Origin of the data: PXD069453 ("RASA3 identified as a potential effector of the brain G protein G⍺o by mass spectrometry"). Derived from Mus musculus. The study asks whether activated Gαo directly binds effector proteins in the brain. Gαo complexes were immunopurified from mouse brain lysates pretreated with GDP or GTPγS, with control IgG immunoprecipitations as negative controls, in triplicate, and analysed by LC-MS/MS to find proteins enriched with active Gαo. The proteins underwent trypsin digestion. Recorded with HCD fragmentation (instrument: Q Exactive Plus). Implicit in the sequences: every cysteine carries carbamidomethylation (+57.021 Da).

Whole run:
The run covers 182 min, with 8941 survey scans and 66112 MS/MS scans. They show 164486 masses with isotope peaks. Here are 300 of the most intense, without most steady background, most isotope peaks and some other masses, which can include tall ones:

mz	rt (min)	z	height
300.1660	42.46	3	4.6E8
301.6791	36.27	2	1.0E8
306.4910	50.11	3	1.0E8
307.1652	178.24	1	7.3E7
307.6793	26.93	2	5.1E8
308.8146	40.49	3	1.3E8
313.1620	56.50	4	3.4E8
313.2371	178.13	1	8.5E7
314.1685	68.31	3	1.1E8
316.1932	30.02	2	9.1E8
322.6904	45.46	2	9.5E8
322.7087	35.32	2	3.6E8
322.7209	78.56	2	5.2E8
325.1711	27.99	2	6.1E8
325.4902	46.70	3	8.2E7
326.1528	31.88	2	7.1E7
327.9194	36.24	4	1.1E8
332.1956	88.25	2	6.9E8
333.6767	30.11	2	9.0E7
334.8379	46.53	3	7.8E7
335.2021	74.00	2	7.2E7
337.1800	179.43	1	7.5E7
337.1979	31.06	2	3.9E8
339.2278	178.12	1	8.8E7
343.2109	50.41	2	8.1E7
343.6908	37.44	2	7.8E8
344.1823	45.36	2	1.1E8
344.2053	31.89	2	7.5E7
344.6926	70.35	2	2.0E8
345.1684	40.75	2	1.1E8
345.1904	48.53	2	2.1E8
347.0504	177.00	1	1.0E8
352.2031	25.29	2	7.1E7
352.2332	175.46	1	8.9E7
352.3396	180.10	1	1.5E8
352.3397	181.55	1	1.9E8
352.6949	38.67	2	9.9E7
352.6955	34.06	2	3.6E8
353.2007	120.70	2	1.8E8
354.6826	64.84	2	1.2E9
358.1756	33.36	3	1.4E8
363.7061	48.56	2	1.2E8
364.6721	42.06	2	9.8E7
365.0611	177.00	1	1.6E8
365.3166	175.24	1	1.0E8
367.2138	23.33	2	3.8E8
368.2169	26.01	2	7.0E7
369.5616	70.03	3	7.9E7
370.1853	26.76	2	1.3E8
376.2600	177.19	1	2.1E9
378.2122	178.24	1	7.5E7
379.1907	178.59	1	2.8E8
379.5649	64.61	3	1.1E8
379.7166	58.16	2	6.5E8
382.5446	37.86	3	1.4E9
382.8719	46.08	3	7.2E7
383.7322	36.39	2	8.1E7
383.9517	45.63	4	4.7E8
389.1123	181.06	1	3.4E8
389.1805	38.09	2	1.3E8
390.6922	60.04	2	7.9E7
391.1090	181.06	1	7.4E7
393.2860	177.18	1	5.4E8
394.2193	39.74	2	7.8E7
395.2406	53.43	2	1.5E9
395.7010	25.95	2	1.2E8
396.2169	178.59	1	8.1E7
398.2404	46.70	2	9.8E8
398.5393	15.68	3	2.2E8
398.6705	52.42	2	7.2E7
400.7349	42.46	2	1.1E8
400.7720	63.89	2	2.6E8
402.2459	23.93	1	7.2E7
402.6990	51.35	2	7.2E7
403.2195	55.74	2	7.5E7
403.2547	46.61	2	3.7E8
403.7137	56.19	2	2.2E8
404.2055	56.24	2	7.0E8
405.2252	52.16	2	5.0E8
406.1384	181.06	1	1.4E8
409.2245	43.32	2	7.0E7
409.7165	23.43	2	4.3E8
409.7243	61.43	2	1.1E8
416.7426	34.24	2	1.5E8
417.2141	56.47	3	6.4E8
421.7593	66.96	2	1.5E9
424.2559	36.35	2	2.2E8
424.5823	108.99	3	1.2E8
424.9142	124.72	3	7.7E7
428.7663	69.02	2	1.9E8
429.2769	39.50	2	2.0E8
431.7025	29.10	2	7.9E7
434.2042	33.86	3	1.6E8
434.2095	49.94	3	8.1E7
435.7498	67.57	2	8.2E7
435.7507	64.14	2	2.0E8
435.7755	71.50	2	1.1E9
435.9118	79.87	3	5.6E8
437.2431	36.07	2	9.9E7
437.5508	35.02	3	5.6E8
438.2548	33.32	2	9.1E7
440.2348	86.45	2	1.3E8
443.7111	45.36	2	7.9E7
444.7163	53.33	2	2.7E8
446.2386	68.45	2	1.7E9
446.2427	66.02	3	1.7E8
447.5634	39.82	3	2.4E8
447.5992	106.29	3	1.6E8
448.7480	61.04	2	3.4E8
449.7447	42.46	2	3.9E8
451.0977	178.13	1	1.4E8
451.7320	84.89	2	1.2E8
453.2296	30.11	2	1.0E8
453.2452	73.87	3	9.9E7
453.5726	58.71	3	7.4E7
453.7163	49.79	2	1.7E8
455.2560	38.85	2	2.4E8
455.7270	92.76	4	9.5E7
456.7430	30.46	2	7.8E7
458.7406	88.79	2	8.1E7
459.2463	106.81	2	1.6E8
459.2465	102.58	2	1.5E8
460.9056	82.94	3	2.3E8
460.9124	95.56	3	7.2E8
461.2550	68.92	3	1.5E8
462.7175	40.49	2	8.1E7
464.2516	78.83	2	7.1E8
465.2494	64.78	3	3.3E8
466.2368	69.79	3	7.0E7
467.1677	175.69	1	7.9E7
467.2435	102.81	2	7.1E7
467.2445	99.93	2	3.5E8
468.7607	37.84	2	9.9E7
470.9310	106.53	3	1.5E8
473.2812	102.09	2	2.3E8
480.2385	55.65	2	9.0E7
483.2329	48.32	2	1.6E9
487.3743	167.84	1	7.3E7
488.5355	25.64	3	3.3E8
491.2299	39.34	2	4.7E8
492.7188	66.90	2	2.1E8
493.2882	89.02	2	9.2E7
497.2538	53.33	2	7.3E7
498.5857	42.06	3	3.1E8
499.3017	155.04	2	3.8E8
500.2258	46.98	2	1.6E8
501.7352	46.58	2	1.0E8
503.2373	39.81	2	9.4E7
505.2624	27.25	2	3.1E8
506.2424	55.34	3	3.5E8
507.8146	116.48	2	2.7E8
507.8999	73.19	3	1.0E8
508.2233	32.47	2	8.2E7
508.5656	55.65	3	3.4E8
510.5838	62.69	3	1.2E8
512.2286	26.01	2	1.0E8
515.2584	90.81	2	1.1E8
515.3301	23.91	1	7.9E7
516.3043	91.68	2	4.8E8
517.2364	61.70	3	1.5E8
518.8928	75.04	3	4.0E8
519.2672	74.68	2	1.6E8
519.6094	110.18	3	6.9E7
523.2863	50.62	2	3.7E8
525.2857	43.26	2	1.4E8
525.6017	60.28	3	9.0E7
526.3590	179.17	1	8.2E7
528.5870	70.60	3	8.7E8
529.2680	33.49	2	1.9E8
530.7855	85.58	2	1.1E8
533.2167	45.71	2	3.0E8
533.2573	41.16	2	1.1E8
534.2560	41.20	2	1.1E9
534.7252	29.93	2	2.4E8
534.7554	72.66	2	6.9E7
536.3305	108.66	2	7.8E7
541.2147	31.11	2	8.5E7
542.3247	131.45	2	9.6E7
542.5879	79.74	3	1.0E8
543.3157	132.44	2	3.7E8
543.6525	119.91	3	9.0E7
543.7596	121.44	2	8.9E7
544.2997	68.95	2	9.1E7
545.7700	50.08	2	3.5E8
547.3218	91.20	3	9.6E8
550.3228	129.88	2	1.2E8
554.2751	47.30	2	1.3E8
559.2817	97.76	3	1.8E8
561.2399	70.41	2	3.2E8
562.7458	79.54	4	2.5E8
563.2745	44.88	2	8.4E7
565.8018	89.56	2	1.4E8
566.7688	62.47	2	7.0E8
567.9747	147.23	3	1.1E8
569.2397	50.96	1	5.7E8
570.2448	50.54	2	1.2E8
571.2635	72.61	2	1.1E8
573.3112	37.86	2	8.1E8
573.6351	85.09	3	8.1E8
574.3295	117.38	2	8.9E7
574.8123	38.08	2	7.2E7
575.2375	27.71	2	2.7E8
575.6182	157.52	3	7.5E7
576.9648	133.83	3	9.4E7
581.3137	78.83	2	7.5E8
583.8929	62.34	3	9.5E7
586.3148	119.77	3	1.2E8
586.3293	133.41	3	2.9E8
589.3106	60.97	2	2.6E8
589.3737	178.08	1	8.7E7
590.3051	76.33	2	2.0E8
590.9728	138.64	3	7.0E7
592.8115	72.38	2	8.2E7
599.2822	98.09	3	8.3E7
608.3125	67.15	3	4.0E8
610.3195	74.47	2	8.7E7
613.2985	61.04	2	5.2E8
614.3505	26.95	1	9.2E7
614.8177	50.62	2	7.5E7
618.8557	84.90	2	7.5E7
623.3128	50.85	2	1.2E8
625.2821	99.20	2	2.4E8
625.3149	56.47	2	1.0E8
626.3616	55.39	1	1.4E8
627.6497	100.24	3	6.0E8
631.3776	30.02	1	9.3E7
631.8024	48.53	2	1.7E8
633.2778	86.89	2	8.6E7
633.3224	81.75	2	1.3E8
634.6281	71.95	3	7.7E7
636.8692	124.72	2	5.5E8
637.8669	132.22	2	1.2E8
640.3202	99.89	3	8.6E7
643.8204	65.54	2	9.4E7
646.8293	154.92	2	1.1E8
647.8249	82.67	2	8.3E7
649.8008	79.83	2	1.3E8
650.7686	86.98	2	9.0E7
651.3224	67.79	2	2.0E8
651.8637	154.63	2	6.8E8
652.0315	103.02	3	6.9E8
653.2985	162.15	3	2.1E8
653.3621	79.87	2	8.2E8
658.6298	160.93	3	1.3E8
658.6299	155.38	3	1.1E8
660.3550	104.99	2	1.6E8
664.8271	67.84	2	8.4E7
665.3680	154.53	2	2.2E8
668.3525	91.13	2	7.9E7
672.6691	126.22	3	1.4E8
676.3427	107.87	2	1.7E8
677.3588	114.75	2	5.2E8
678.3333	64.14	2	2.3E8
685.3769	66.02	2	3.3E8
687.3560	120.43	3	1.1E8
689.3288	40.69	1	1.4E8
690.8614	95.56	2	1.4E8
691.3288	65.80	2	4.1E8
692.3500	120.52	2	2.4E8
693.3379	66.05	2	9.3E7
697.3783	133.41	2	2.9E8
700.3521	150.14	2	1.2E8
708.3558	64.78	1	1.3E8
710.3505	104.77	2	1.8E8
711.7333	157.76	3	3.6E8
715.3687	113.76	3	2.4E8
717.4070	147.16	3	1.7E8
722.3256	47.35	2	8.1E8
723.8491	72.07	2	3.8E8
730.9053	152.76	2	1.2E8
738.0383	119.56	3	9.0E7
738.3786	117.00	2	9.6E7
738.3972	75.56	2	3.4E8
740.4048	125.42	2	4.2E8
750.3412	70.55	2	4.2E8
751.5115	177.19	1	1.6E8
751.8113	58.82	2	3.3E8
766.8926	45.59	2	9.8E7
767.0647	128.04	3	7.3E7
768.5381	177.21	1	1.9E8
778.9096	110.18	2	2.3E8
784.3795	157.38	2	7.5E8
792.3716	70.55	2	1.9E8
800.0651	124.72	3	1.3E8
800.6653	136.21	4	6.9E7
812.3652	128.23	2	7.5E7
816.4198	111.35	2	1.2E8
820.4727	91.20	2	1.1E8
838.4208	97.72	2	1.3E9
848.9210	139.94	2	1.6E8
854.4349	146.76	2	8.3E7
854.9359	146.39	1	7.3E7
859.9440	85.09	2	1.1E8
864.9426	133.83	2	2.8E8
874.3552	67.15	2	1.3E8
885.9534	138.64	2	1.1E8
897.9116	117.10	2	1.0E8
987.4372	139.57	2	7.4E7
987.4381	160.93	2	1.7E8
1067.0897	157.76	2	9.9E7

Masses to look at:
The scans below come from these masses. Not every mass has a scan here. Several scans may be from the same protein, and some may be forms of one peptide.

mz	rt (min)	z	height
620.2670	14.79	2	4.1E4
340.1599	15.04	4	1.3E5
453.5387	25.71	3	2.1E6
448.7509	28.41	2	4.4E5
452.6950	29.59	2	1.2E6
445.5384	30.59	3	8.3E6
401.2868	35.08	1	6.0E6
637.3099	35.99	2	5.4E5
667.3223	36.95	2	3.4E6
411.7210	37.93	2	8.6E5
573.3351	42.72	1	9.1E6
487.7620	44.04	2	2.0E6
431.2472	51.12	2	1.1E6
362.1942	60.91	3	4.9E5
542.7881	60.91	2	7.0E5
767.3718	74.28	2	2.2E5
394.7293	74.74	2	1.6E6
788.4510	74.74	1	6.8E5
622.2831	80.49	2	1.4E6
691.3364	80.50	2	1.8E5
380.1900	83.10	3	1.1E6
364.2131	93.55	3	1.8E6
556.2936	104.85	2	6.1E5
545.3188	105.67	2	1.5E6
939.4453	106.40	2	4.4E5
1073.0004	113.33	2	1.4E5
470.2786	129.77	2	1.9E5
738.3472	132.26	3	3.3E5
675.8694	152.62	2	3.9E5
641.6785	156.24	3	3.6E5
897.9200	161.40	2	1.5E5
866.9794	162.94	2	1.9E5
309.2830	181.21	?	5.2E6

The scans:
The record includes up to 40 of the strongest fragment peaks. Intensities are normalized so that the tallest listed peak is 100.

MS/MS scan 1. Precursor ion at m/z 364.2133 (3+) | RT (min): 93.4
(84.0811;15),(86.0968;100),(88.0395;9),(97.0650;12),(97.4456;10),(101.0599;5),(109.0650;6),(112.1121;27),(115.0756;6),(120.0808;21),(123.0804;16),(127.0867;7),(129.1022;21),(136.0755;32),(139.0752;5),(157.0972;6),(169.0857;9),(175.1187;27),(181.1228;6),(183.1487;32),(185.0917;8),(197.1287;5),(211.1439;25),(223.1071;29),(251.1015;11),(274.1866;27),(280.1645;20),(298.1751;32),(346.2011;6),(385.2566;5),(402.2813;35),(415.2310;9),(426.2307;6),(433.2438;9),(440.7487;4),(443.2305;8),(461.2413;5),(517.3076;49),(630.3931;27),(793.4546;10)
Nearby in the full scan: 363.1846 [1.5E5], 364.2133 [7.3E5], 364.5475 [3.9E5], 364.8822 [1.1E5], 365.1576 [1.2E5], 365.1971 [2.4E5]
Ion assignments: 84.08 immonium K-NH3, 86.10 immonium L/I, 88.04 immonium D, 112.11 a(1), 136.08 immonium Y, 175.12 y(1), 183.15 a(2), 211.14 b(2), 223.11 internal SY-CO, 251.10 internal SY, 274.19 y(2), 280.16 b(3)-H2O, 298.18 b(3), 385.26 y(3)-NH3, 402.28 y(3), 433.24 a(4), 440.75 y(7)++, 443.23 b(4)-H2O, 461.24 b(4), 517.31 y(4), 630.39 y(5), 793.45 y(6)
Candidates: {"(+26)-LASYLDKVR": "strong"}

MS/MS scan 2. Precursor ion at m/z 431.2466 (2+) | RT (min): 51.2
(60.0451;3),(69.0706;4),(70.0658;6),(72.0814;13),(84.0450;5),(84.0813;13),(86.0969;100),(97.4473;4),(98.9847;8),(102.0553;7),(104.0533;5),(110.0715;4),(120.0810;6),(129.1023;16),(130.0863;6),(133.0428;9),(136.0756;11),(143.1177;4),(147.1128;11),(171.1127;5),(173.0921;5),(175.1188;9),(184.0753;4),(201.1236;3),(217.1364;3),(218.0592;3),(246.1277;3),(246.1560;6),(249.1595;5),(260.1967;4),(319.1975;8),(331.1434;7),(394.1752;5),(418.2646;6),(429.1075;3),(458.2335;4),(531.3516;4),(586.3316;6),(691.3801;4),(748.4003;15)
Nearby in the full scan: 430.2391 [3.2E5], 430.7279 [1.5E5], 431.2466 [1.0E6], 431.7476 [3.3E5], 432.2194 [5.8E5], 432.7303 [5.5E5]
Ion assignments: 72.08 immonium V, 84.08 immonium K-NH3, 86.10 immonium L/I, 129.10 y(1)-H2O, 130.09 y(1)-NH3, 133.04 immonium C(cam), 143.12 a(2), 147.11 y(1), 171.11 b(2), 173.09 internal TA, 201.12 y(2)-NH3, 218.06 internal GC, 319.20 y(3), 331.14 b(3), 418.26 y(4), 531.35 y(5), 691.38 y(6), 748.40 y(7)
Candidates: {"IGCIVTAK": "very strong"}

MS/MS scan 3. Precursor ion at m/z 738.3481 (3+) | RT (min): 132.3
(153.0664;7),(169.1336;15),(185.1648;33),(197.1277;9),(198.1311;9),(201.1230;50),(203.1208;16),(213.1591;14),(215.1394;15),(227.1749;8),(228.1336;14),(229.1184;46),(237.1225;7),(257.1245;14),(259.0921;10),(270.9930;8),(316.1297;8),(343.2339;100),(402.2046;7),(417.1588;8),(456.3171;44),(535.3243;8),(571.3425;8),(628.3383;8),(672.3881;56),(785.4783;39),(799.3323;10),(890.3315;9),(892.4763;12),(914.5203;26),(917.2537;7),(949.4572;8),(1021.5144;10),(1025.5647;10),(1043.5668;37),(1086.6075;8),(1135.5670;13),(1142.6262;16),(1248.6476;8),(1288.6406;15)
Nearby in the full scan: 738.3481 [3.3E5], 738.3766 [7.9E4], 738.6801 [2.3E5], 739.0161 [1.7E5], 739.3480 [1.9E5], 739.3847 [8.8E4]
Ion assignments: 169.13 internal PV-CO, 197.13 internal PV, 201.12 internal VE-CO, 203.12 a(2), 215.14 internal IT, 228.13 internal VQ, 229.12 internal VE, 257.12 internal QQ, 259.09 internal EE, 343.23 y(3), 456.32 y(4), 571.34 y(5), 672.39 y(6), 785.48 y(7), 890.33 b(7)-H2O, 914.52 y(8), 1025.56 y(9)-H2O, 1043.57 y(9), 1142.63 y(10)
Candidates: {"MVQQCCTYVEEITDLPVK": "strong"}

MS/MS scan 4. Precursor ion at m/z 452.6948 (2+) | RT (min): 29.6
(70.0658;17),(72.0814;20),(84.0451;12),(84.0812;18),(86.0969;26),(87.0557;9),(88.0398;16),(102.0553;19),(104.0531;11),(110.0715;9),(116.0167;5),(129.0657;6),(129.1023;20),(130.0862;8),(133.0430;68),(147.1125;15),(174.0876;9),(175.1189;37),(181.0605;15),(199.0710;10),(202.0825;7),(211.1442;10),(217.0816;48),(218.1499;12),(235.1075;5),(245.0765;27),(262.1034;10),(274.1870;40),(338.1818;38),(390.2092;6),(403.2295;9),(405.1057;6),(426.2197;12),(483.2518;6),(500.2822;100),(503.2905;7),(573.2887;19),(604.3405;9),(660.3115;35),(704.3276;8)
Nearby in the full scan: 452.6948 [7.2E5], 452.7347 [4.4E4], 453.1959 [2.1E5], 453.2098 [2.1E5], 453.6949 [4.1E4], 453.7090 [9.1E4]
Ion assignments: 70.07 immonium P, 72.08 immonium V, 84.05 immonium E-H2O, 88.04 a(1), 102.06 immonium E, 133.04 immonium C(cam), 175.12 y(1), 217.08 a(2), 245.08 b(2), 274.19 y(2), 403.23 y(3), 405.11 b(3), 483.25 y(4)-NH3, 500.28 y(4), 660.31 y(5)
Candidates: {"DECPEVR": "very strong"}

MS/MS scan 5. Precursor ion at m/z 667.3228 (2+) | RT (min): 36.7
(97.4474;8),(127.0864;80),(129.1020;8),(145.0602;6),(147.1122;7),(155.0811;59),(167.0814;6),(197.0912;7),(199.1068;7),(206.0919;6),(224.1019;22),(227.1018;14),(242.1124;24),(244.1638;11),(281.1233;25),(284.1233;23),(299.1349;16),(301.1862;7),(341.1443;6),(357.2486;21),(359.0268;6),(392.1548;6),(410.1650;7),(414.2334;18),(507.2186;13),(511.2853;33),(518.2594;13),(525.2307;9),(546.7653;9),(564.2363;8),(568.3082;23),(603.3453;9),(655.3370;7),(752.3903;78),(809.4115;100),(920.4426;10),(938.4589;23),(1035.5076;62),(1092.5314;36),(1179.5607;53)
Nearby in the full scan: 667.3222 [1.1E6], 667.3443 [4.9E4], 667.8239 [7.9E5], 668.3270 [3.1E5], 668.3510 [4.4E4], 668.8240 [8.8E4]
Ion assignments: 127.09 a(2), 155.08 b(2), 199.11 internal TP, 224.10 b(3)-H2O, 242.11 b(3), 414.23 internal STPK, 507.22 y(5)-H2O, 511.29 internal PSTPK, 525.23 y(5), 546.77 y(11)++, 564.24 y(6)-H2O, 568.31 b(6), 655.34 b(7), 752.39 b(8), 809.41 b(9), 1092.53 y(11), 1179.56 y(12)
Candidates: {"GPSTPKSPGASNFS": "moderate"}

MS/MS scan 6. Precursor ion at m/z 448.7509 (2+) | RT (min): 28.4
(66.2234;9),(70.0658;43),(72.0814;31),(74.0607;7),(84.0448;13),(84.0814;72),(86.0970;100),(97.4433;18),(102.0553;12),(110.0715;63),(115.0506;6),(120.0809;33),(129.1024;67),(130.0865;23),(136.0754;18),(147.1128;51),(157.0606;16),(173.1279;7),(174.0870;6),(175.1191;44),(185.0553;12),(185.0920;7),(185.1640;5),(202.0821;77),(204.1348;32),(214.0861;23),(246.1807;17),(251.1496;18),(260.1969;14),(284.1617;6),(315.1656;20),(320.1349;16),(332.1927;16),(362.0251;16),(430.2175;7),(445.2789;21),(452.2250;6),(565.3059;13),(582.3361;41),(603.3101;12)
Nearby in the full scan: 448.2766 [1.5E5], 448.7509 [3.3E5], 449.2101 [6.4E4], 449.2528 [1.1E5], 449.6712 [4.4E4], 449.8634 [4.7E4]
Ion assignments: 84.04 immonium Q-NH3, 84.08 immonium K-NH3, 86.10 immonium L/I, 110.07 immonium H, 129.10 y(1)-H2O, 130.09 y(1)-NH3, 147.11 y(1), 174.09 a(2), 185.06 b(2)-NH3, 202.08 b(2), 204.13 y(2), 251.15 internal IH, 315.17 b(3), 332.19 y(3), 445.28 y(4), 452.23 b(4), 565.31 b(5), 582.34 y(5)
Candidates: {"SNIHLQGK": "very strong"}

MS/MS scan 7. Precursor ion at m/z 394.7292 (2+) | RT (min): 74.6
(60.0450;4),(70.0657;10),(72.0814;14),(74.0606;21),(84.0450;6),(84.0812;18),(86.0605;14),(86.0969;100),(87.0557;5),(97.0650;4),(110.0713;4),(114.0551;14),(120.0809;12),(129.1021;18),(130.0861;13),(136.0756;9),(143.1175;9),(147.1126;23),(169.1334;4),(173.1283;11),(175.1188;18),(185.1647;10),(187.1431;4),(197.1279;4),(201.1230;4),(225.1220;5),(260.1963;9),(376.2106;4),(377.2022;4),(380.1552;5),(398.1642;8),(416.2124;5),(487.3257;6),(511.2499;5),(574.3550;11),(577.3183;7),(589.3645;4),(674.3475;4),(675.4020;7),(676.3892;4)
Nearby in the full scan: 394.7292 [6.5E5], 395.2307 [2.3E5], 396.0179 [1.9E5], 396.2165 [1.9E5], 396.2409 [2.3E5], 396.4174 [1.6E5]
Ion assignments: 60.05 immonium S, 74.06 immonium T, 84.08 immonium K-NH3, 86.06 a(1), 86.10 immonium L/I, 87.06 immonium N, 114.06 b(1), 129.10 y(1)-H2O, 130.09 y(1)-NH3, 147.11 y(1), 260.20 y(2), 398.16 b(4)-H2O, 416.21 internal TSNL, 487.33 y(4), 511.25 b(5)-H2O, 574.36 y(5), 675.40 y(6)
Candidates: {"(ac)-ATSNLLK": "very strong"}

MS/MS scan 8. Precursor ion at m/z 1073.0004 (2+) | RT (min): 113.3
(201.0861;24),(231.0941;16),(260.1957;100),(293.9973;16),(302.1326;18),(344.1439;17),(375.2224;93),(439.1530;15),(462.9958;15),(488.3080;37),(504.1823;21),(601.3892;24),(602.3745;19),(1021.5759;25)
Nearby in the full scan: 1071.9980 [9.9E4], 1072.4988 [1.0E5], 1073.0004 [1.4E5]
Ion assignments: 201.09 internal EA, 260.20 y(2), 375.22 y(3), 488.31 y(4), 601.39 y(5)
Candidates: {"CEMEAQNQEYKMLLDIK at M+2": "strong"}

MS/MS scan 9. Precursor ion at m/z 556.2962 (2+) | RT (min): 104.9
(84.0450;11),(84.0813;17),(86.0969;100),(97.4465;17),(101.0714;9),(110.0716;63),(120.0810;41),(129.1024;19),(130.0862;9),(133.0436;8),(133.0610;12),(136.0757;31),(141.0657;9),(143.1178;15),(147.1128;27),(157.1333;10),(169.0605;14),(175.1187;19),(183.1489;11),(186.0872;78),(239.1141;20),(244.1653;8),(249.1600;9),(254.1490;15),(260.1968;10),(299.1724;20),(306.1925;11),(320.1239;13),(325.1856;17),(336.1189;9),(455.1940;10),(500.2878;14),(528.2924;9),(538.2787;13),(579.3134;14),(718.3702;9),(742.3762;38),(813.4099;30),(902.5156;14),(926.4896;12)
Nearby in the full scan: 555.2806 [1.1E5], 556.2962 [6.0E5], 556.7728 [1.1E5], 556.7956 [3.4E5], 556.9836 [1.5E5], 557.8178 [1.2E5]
Ion assignments: 84.08 immonium K-NH3, 86.10 immonium L/I, 120.08 immonium F, 129.10 y(1)-H2O, 130.09 y(1)-NH3, 136.08 immonium Y, 147.11 y(1), 169.06 b(2)-NH3, 186.09 b(2), 260.20 y(2), 299.17 b(3), 320.12 internal GDF, 336.12 internal YGD, 579.31 y(5), 742.38 y(6), 813.41 y(7), 926.49 y(8)
Candidates: {"ANLAYGDFIK": "strong"}

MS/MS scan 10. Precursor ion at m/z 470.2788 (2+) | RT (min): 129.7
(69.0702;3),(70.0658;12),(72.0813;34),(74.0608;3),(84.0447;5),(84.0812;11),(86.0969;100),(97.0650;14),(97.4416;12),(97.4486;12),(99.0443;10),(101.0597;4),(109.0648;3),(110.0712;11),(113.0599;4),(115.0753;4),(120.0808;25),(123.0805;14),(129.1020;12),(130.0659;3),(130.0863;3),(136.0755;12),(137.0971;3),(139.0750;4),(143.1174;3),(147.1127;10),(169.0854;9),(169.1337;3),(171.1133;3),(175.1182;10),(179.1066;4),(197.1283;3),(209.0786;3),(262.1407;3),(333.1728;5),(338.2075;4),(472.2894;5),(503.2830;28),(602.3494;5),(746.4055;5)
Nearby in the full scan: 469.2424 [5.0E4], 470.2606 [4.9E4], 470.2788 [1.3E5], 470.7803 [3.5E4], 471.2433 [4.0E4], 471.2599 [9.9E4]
Ion assignments: 72.08 immonium V, 84.04 a(1), 84.08 immonium K-NH3, 86.10 immonium L/I, 129.10 y(1)-H2O, 130.09 y(1)-NH3, 143.12 internal GL-CO, 147.11 y(1), 171.11 internal GL, 197.13 a(2), 262.14 y(2), 333.17 y(3), 338.21 b(3), 503.28 y(5), 602.35 y(6)
Candidates: {"(pyro)-QLLVGLADK": "very strong"}

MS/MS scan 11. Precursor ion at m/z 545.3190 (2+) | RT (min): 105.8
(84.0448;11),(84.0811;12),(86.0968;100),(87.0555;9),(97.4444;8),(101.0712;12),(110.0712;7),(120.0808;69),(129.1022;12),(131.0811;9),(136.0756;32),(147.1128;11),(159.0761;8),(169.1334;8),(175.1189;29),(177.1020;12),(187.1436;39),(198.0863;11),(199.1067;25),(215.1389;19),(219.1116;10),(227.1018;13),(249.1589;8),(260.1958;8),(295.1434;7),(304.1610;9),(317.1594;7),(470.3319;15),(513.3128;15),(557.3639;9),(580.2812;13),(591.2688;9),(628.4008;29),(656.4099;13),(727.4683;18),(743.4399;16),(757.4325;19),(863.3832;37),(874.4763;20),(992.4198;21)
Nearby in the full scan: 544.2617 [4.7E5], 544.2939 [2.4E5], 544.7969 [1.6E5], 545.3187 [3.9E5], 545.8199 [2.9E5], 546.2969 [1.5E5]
Ion assignments: 84.08 immonium K-NH3, 86.10 immonium L/I, 120.08 immonium F, 129.10 y(1)-H2O, 131.08 a(2), 147.11 y(1), 159.08 b(2), 198.09 b(3)-H2O, 260.20 y(2), 470.33 y(4), 557.36 y(5), 628.40 y(6), 727.47 y(7)
Candidates: {"GTGFVASPLLK": "very strong"}

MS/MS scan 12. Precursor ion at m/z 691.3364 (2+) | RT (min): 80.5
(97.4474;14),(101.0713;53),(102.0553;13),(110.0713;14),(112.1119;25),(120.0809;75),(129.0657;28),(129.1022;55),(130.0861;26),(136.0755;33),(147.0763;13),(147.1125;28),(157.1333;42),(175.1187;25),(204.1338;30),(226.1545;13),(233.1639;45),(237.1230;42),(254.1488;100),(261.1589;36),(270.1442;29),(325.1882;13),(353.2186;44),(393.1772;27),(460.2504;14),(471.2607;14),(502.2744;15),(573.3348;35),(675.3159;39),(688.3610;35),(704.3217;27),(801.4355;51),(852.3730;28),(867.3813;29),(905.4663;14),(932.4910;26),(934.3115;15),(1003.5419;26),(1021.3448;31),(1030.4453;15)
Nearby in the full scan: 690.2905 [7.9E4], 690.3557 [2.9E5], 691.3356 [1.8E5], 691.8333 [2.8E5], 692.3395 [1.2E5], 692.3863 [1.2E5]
Ion assignments: 129.10 y(1)-H2O, 130.09 y(1)-NH3, 147.08 a(2), 147.11 y(1), 204.13 y(2), 573.33 y(7), 688.36 y(8), 932.49 y(10)
Candidates: {"SSSSTMLDGAGALGK": "strong"}

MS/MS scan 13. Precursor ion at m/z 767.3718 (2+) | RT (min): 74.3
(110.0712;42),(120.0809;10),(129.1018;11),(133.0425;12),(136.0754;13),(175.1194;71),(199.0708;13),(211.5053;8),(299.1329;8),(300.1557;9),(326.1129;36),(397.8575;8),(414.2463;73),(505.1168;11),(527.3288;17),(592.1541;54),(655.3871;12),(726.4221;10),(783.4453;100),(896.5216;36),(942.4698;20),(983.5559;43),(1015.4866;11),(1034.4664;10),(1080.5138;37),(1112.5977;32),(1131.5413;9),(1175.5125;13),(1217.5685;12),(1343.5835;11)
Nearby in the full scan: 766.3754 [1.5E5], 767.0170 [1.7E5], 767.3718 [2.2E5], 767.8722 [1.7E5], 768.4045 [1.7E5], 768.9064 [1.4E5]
Ion assignments: 133.04 immonium C(cam), 175.12 y(1), 414.25 y(4), 527.33 y(5), 655.39 y(6), 726.42 y(7), 783.45 y(8), 896.52 y(9), 983.56 y(10), 1112.60 y(11), 1217.57 b(12)
Candidates: {"SSSCESLGAQLPAAR": "very strong"}

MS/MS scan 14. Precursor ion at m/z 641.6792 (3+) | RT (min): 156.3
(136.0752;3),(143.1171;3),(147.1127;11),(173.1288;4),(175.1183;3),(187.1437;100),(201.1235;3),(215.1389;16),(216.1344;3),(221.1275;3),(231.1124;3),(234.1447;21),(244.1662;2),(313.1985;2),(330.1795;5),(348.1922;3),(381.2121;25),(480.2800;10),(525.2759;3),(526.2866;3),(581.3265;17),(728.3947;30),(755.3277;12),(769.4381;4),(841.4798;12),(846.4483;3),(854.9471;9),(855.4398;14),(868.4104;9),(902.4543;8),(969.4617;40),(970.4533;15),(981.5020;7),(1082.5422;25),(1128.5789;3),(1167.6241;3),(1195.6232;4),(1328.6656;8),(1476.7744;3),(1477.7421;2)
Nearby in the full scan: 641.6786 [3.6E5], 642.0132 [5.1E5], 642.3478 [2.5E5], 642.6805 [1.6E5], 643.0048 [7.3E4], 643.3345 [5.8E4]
Ion assignments: 147.11 y(1), 173.13 internal TV-CO, 187.14 a(2), 201.12 internal TV, 215.14 b(2), 216.13 y(2)-H2O, 234.14 y(2), 244.17 a(3), 313.20 internal GVR, 330.18 internal FTV-H2O, 348.19 internal FTV, 381.21 y(3), 480.28 y(4), 526.29 y(9)-H2O++, 581.33 y(5), 728.39 y(6), 841.48 y(7), 854.95 y(15)++, 969.46 b(9), 1082.54 b(10), 1195.62 b(11)
Candidates: {"TLGVRPDDDLLFTVFSK": "very strong"}

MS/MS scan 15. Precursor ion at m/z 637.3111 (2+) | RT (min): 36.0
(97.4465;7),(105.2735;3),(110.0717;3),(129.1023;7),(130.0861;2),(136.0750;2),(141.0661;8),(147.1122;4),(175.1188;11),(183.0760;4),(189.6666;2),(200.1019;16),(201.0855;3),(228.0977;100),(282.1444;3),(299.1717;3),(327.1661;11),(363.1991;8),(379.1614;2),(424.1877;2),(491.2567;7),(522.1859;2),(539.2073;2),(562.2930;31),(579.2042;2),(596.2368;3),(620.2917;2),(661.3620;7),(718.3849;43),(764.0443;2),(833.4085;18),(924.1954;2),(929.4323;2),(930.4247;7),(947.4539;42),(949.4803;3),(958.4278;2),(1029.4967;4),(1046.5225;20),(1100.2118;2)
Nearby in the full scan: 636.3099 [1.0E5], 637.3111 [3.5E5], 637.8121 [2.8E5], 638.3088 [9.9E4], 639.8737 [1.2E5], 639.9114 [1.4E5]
Ion assignments: 175.12 y(1), 200.10 a(2), 228.10 b(2), 299.17 a(3), 327.17 b(3), 363.20 y(3), 491.26 y(4), 539.21 b(5)-NH3, 562.29 y(5), 596.24 b(6)-NH3, 661.36 y(6), 718.38 y(7), 833.41 y(8), 930.42 y(9)-NH3, 947.45 y(9), 1029.50 y(10)-NH3, 1046.52 y(10)
Candidates: {"(+26)-SNVNDGVAQSTR": "weak"}

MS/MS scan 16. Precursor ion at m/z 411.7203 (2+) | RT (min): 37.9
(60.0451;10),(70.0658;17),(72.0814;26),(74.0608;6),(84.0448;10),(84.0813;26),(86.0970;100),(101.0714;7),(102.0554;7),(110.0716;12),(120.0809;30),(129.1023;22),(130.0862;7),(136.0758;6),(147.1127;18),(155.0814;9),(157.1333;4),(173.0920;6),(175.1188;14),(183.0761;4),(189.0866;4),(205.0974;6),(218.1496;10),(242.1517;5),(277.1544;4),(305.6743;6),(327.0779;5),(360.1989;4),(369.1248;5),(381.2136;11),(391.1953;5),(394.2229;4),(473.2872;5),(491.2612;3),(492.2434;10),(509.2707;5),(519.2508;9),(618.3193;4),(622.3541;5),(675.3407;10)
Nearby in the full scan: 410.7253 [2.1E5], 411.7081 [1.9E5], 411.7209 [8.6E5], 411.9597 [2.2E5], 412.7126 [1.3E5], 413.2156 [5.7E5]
Ion assignments: 84.04 immonium E-H2O, 84.08 immonium K-NH3, 86.10 immonium L/I, 101.07 immonium Q, 102.06 a(1), 129.10 y(1)-H2O, 130.09 y(1)-NH3, 136.08 immonium Y, 147.11 y(1), 173.09 a(2), 183.08 b(2)-H2O, 218.15 y(2), 242.15 internal LQ, 381.21 y(3), 491.26 y(4)-H2O, 492.24 y(4)-NH3, 509.27 y(4), 622.35 y(5)
Candidates: {"EALQYAK": "very strong"}

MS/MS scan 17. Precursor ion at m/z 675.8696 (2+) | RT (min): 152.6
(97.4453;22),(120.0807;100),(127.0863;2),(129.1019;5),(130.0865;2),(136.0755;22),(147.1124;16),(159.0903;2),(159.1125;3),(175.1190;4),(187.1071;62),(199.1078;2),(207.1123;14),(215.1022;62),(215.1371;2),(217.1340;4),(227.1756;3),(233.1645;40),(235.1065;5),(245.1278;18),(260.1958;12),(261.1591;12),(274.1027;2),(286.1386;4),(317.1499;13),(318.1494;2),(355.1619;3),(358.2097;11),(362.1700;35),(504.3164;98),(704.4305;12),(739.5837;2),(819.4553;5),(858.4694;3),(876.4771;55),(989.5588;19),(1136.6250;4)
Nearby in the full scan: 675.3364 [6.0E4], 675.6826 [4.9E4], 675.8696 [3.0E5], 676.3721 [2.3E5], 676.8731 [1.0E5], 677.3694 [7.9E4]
Ion assignments: 120.08 immonium F, 129.10 y(1)-H2O, 130.09 y(1)-NH3, 147.11 y(1), 187.11 a(2), 215.10 b(2), 217.13 internal PF-CO, 233.16 internal FL-CO, 245.13 internal PF, 260.20 y(2), 261.16 internal FL, 274.10 internal GDT, 286.14 internal LGD, 358.21 internal PFI, 362.17 b(3), 504.32 y(4), 704.43 y(6), 819.46 y(7), 858.47 y(8)-H2O, 876.48 y(8), 989.56 y(9), 1136.63 y(10)
Candidates: {"DVFLGDTVPFIK": "very strong"}

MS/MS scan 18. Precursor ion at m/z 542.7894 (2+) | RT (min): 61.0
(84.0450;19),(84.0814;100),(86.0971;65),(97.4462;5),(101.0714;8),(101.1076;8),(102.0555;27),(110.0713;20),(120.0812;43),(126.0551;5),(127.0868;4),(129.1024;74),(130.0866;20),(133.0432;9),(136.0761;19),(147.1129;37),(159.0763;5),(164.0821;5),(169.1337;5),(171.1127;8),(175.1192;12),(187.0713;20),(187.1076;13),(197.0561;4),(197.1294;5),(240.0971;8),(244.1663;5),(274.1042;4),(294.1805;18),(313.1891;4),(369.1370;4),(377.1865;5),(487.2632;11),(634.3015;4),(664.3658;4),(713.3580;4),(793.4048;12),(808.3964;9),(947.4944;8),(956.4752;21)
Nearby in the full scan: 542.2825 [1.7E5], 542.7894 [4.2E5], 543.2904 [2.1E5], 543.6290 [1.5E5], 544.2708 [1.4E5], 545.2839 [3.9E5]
Ion assignments: 84.05 immonium E-H2O, 84.08 immonium K-NH3, 86.10 immonium L/I, 101.07 immonium Q, 101.11 a(1), 102.06 immonium E, 120.08 immonium F, 129.10 y(1)-H2O, 130.09 y(1)-NH3, 136.08 immonium Y, 147.11 y(1), 294.18 y(2), 664.37 y(5), 793.40 y(6), 956.48 y(7)
Candidates: {"KYEQELFK": "very strong"}

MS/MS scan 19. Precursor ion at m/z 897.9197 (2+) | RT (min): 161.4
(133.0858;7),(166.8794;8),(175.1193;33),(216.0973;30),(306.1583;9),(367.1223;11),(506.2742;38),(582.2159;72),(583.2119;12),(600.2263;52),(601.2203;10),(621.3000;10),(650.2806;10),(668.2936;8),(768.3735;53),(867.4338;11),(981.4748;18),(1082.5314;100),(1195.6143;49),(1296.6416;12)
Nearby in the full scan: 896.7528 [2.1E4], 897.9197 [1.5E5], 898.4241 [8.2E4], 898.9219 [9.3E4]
Ion assignments: 175.12 y(1), 216.10 internal TN, 306.16 y(2), 367.12 b(4)-H2O, 506.27 y(4), 582.22 b(6)-H2O, 600.23 b(6), 621.30 y(5), 768.37 y(6), 867.43 y(7), 981.47 y(8), 1082.53 y(9), 1195.61 y(10), 1296.64 y(11)
Candidates: {"(pyro)-QGDTNTITNVFDTVMR": "very strong"}

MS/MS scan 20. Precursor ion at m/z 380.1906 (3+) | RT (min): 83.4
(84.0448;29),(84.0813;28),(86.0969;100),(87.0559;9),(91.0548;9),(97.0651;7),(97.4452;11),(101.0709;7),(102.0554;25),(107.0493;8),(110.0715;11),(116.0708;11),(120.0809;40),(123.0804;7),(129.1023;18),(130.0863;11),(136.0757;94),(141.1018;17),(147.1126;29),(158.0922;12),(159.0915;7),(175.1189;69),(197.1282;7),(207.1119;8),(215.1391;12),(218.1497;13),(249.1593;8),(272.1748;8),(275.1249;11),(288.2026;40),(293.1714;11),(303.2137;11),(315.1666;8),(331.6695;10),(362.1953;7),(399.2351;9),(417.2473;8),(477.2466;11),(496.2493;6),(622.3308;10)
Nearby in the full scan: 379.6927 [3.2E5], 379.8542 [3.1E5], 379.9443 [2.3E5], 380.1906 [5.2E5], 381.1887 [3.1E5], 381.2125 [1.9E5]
Ion assignments: nothing assigned
Candidates: no confident match

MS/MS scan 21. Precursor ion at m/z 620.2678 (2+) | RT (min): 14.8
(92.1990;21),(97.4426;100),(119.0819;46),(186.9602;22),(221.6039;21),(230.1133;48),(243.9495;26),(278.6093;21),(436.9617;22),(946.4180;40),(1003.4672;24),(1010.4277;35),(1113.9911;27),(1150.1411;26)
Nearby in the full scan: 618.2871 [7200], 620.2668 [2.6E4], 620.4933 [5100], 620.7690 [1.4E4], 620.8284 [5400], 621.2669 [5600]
Ion assignments: 230.11 b(2), 946.42 y(8)-CH4SO, 1010.43 y(8)
Candidates: {"TQTQM(ox)DSEQR": "weak"}

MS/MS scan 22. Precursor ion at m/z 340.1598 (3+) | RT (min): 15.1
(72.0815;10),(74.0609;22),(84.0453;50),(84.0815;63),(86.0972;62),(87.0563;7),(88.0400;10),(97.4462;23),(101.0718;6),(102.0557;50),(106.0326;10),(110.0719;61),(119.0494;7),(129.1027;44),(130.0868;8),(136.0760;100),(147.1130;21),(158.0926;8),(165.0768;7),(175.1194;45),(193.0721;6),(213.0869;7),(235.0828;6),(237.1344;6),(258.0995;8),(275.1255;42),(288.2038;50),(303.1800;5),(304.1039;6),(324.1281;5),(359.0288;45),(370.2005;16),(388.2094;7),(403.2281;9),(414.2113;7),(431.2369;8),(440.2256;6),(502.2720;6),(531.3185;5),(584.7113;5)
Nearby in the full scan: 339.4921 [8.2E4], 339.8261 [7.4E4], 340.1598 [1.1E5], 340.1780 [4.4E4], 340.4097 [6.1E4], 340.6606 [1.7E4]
Ion assignments: nothing assigned
Candidates: no confident match

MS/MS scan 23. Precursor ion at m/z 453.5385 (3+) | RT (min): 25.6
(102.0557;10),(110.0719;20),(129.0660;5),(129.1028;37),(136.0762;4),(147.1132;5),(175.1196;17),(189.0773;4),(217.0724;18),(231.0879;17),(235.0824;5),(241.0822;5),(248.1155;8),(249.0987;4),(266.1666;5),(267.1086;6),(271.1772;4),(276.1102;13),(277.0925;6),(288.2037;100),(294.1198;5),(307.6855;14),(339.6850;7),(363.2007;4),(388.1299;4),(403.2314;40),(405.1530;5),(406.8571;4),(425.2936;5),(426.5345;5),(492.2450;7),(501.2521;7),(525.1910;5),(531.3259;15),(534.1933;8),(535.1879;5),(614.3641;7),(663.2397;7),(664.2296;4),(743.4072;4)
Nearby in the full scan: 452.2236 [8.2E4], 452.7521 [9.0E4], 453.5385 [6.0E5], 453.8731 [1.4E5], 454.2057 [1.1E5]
Ion assignments: 102.06 immonium E, 110.07 immonium H, 129.07 a(1), 175.12 y(1), 249.10 internal HE-H2O, 266.17 y(4)++, 267.11 internal HE, 271.18 y(2)-NH3, 276.11 b(2)-H2O, 277.09 b(2)-NH3, 288.20 y(2), 294.12 b(2), 307.69 y(5)-CH4SO++, 339.69 y(5)++, 403.23 y(3), 405.15 b(3)-H2O, 531.33 y(4), 534.19 b(4)-H2O, 614.36 y(5)-CH4SO, 663.24 b(5)-H2O, 743.41 y(6)-CH4SO
Candidates: {"(ac)-NHEEEM(ox)KDLR": "strong"}

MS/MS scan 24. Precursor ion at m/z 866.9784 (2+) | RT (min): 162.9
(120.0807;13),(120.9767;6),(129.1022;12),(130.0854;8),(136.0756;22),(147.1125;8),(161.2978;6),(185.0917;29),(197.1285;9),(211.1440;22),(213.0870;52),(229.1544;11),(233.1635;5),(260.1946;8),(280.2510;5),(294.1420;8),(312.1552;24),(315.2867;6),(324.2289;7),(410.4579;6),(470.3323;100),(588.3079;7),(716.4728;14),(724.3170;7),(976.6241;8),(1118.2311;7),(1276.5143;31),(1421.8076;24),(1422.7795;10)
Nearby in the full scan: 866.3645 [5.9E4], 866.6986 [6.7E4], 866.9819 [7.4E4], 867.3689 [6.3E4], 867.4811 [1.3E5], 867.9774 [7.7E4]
Ion assignments: 120.08 immonium F, 129.10 y(1)-H2O, 130.09 y(1)-NH3, 147.11 y(1), 185.09 a(2), 197.13 internal PV, 211.14 internal PL, 213.09 b(2), 260.19 y(2), 294.14 b(3)-H2O, 312.16 b(3), 324.23 internal PLI, 470.33 y(4), 716.47 y(6), 976.62 y(8), 1421.81 y(13)
Candidates: {"DPVGGTTEFLFVPLIK": "strong"}

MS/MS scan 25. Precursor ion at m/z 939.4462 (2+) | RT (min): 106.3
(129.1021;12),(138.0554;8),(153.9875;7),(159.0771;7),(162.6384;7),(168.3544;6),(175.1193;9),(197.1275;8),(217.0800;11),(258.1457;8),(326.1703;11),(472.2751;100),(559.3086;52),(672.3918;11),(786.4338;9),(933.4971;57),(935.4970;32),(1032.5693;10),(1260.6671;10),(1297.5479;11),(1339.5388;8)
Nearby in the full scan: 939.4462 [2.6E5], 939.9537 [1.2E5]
Ion assignments: 129.10 y(1)-H2O, 159.08 internal TG, 197.13 internal PV, 217.08 b(2), 258.15 y(2)-H2O, 326.17 internal PVE, 472.28 y(4), 559.31 y(5), 672.39 y(6), 786.43 y(7), 933.50 y(8), 1032.57 y(9), 1260.67 y(11)
Candidates: {"TDTGENNNVFNLSPVEK": "very strong"}

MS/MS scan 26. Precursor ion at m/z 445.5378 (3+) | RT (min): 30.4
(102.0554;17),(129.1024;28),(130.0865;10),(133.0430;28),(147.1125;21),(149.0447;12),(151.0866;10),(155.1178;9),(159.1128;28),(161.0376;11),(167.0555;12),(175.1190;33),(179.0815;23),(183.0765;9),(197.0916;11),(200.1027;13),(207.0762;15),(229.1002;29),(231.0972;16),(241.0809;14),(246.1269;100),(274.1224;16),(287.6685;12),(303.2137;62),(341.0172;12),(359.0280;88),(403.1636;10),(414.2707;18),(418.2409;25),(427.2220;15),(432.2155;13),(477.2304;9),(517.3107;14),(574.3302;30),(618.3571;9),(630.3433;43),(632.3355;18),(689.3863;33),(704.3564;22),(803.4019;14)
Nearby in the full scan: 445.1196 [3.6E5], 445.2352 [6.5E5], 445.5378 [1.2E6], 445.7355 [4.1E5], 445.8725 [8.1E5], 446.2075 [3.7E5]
Ion assignments: 102.06 immonium E, 133.04 a(1), 175.12 y(1), 246.13 a(2), 274.12 b(2), 287.67 y(5)++, 303.21 y(2), 403.16 b(3), 418.24 y(3), 517.31 y(4), 574.33 y(5), 803.40 y(7)
Candidates: {"CLEENN(deam)GVDKR": "moderate", "CLEEN(deam)NGVDKR": "very weak"}

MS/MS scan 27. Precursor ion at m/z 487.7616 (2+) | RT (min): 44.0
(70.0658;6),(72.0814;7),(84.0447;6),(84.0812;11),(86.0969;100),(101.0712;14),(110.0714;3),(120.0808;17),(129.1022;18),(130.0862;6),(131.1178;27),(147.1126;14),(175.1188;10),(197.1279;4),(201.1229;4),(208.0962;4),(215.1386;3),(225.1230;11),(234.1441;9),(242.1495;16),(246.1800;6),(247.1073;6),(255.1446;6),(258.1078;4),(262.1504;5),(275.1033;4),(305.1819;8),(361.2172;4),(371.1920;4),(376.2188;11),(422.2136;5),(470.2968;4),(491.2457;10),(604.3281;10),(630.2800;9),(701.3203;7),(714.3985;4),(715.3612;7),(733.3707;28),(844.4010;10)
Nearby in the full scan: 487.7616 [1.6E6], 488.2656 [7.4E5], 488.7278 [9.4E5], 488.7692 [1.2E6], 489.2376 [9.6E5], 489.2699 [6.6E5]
Ion assignments: 84.04 immonium E-H2O, 84.08 immonium K-NH3, 86.10 immonium L/I, 101.07 immonium Q, 129.10 y(1)-H2O, 130.09 y(1)-NH3, 147.11 y(1), 225.12 b(2)-NH3, 234.14 y(2), 242.15 b(2), 258.11 internal QE, 305.18 y(3), 371.19 b(3), 376.22 y(4), 422.21 y(8)-H2O++, 491.25 y(5), 604.33 y(6), 715.36 y(7)-H2O, 733.37 y(7), 844.40 y(8)-NH3
Candidates: {"LQELDAASK": "very strong"}

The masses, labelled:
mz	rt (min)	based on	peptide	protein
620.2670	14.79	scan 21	TQTQM(ox)DSEQR (uncertain)	Pitpnm2, if the peptide is right
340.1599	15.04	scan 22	unknown	-
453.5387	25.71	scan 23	(ac)-NHEEEM(ox)KDLR	KRT10 of Homo sapiens (or a close relative), a contaminant
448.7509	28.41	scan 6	SNIHLQGK	Ryr2
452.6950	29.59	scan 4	DECPEVR	Ppp2r1a (or a close relative)
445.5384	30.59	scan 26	CLEENN(deam)GVDKR (site uncertain)	Slc1a3 (or a close relative)
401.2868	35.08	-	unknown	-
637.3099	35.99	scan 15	(+26)-SNVNDGVAQSTR (uncertain)	Tpi1, if the peptide is right
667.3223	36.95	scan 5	GPSTPKSPGASNFS (uncertain)	Usp15, if the peptide is right
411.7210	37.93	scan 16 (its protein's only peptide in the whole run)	EALQYAK	Rmnd5a (rests on one peptide)
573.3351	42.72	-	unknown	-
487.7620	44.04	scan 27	LQELDAASK	Cltb
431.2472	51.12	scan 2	IGCIVTAK	Aimp1
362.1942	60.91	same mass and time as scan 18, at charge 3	KYEQELFK	Ryr2
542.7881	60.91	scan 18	KYEQELFK	Ryr2
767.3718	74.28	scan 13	SSSCESLGAQLPAAR	Mtmr2
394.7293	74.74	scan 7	(ac)-ATSNLLK	Cul5
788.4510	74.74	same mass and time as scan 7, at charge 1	(ac)-ATSNLLK	Cul5
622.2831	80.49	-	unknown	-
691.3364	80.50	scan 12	SSSSTMLDGAGALGK	Pitpnm2
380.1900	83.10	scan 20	unknown	-
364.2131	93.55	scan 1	(+26)-LASYLDKVR	KRT10 of Homo sapiens (or a close relative), a contaminant
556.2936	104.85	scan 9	ANLAYGDFIK	Pitpnm2
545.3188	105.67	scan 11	GTGFVASPLLK	Arsb
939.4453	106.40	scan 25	TDTGENNNVFNLSPVEK	Pitpnm2
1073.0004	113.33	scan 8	CEMEAQNQEYKMLLDIK at M+2	-
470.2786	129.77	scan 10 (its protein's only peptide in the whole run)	(pyro)-QLLVGLADK	Snx30 (rests on one peptide)
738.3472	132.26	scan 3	MVQQCCTYVEEITDLPVK	Psmd12
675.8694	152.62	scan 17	DVFLGDTVPFIK	Pdzd8
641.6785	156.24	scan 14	TLGVRPDDDLLFTVFSK	Plxna4
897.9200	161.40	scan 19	(pyro)-QGDTNTITNVFDTVMR	Pitpnm2
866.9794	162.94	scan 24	DPVGGTTEFLFVPLIK	Ryr2
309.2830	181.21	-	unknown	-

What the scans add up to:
- Scans 1 and 23: 2 peptides of Keratin, type I cytoskeletal 10 (KRT10, P13645, Homo sapiens), a common contaminant. These scans cover residues 157-165 and 286-295 of its 584 residues. 1 of the peptides could also come from a close relative.
- Scans 6, 18 and 24: 3 peptides of Ryanodine receptor 2 (Ryr2, E9Q401). These scans cover residues 1809-1824, 2655-2662 and 3510-3517 of its 4966 residues.
- Scans 9, 12, 19 and 25: 4 peptides of Membrane-associated phosphatidylinositol transfer protein 2 (Pitpnm2, Q6ZPQ6). These scans cover residues 117-133, 443-458, 532-541 and 686-700 of its 1335 residues. Scan 21 may belong here too.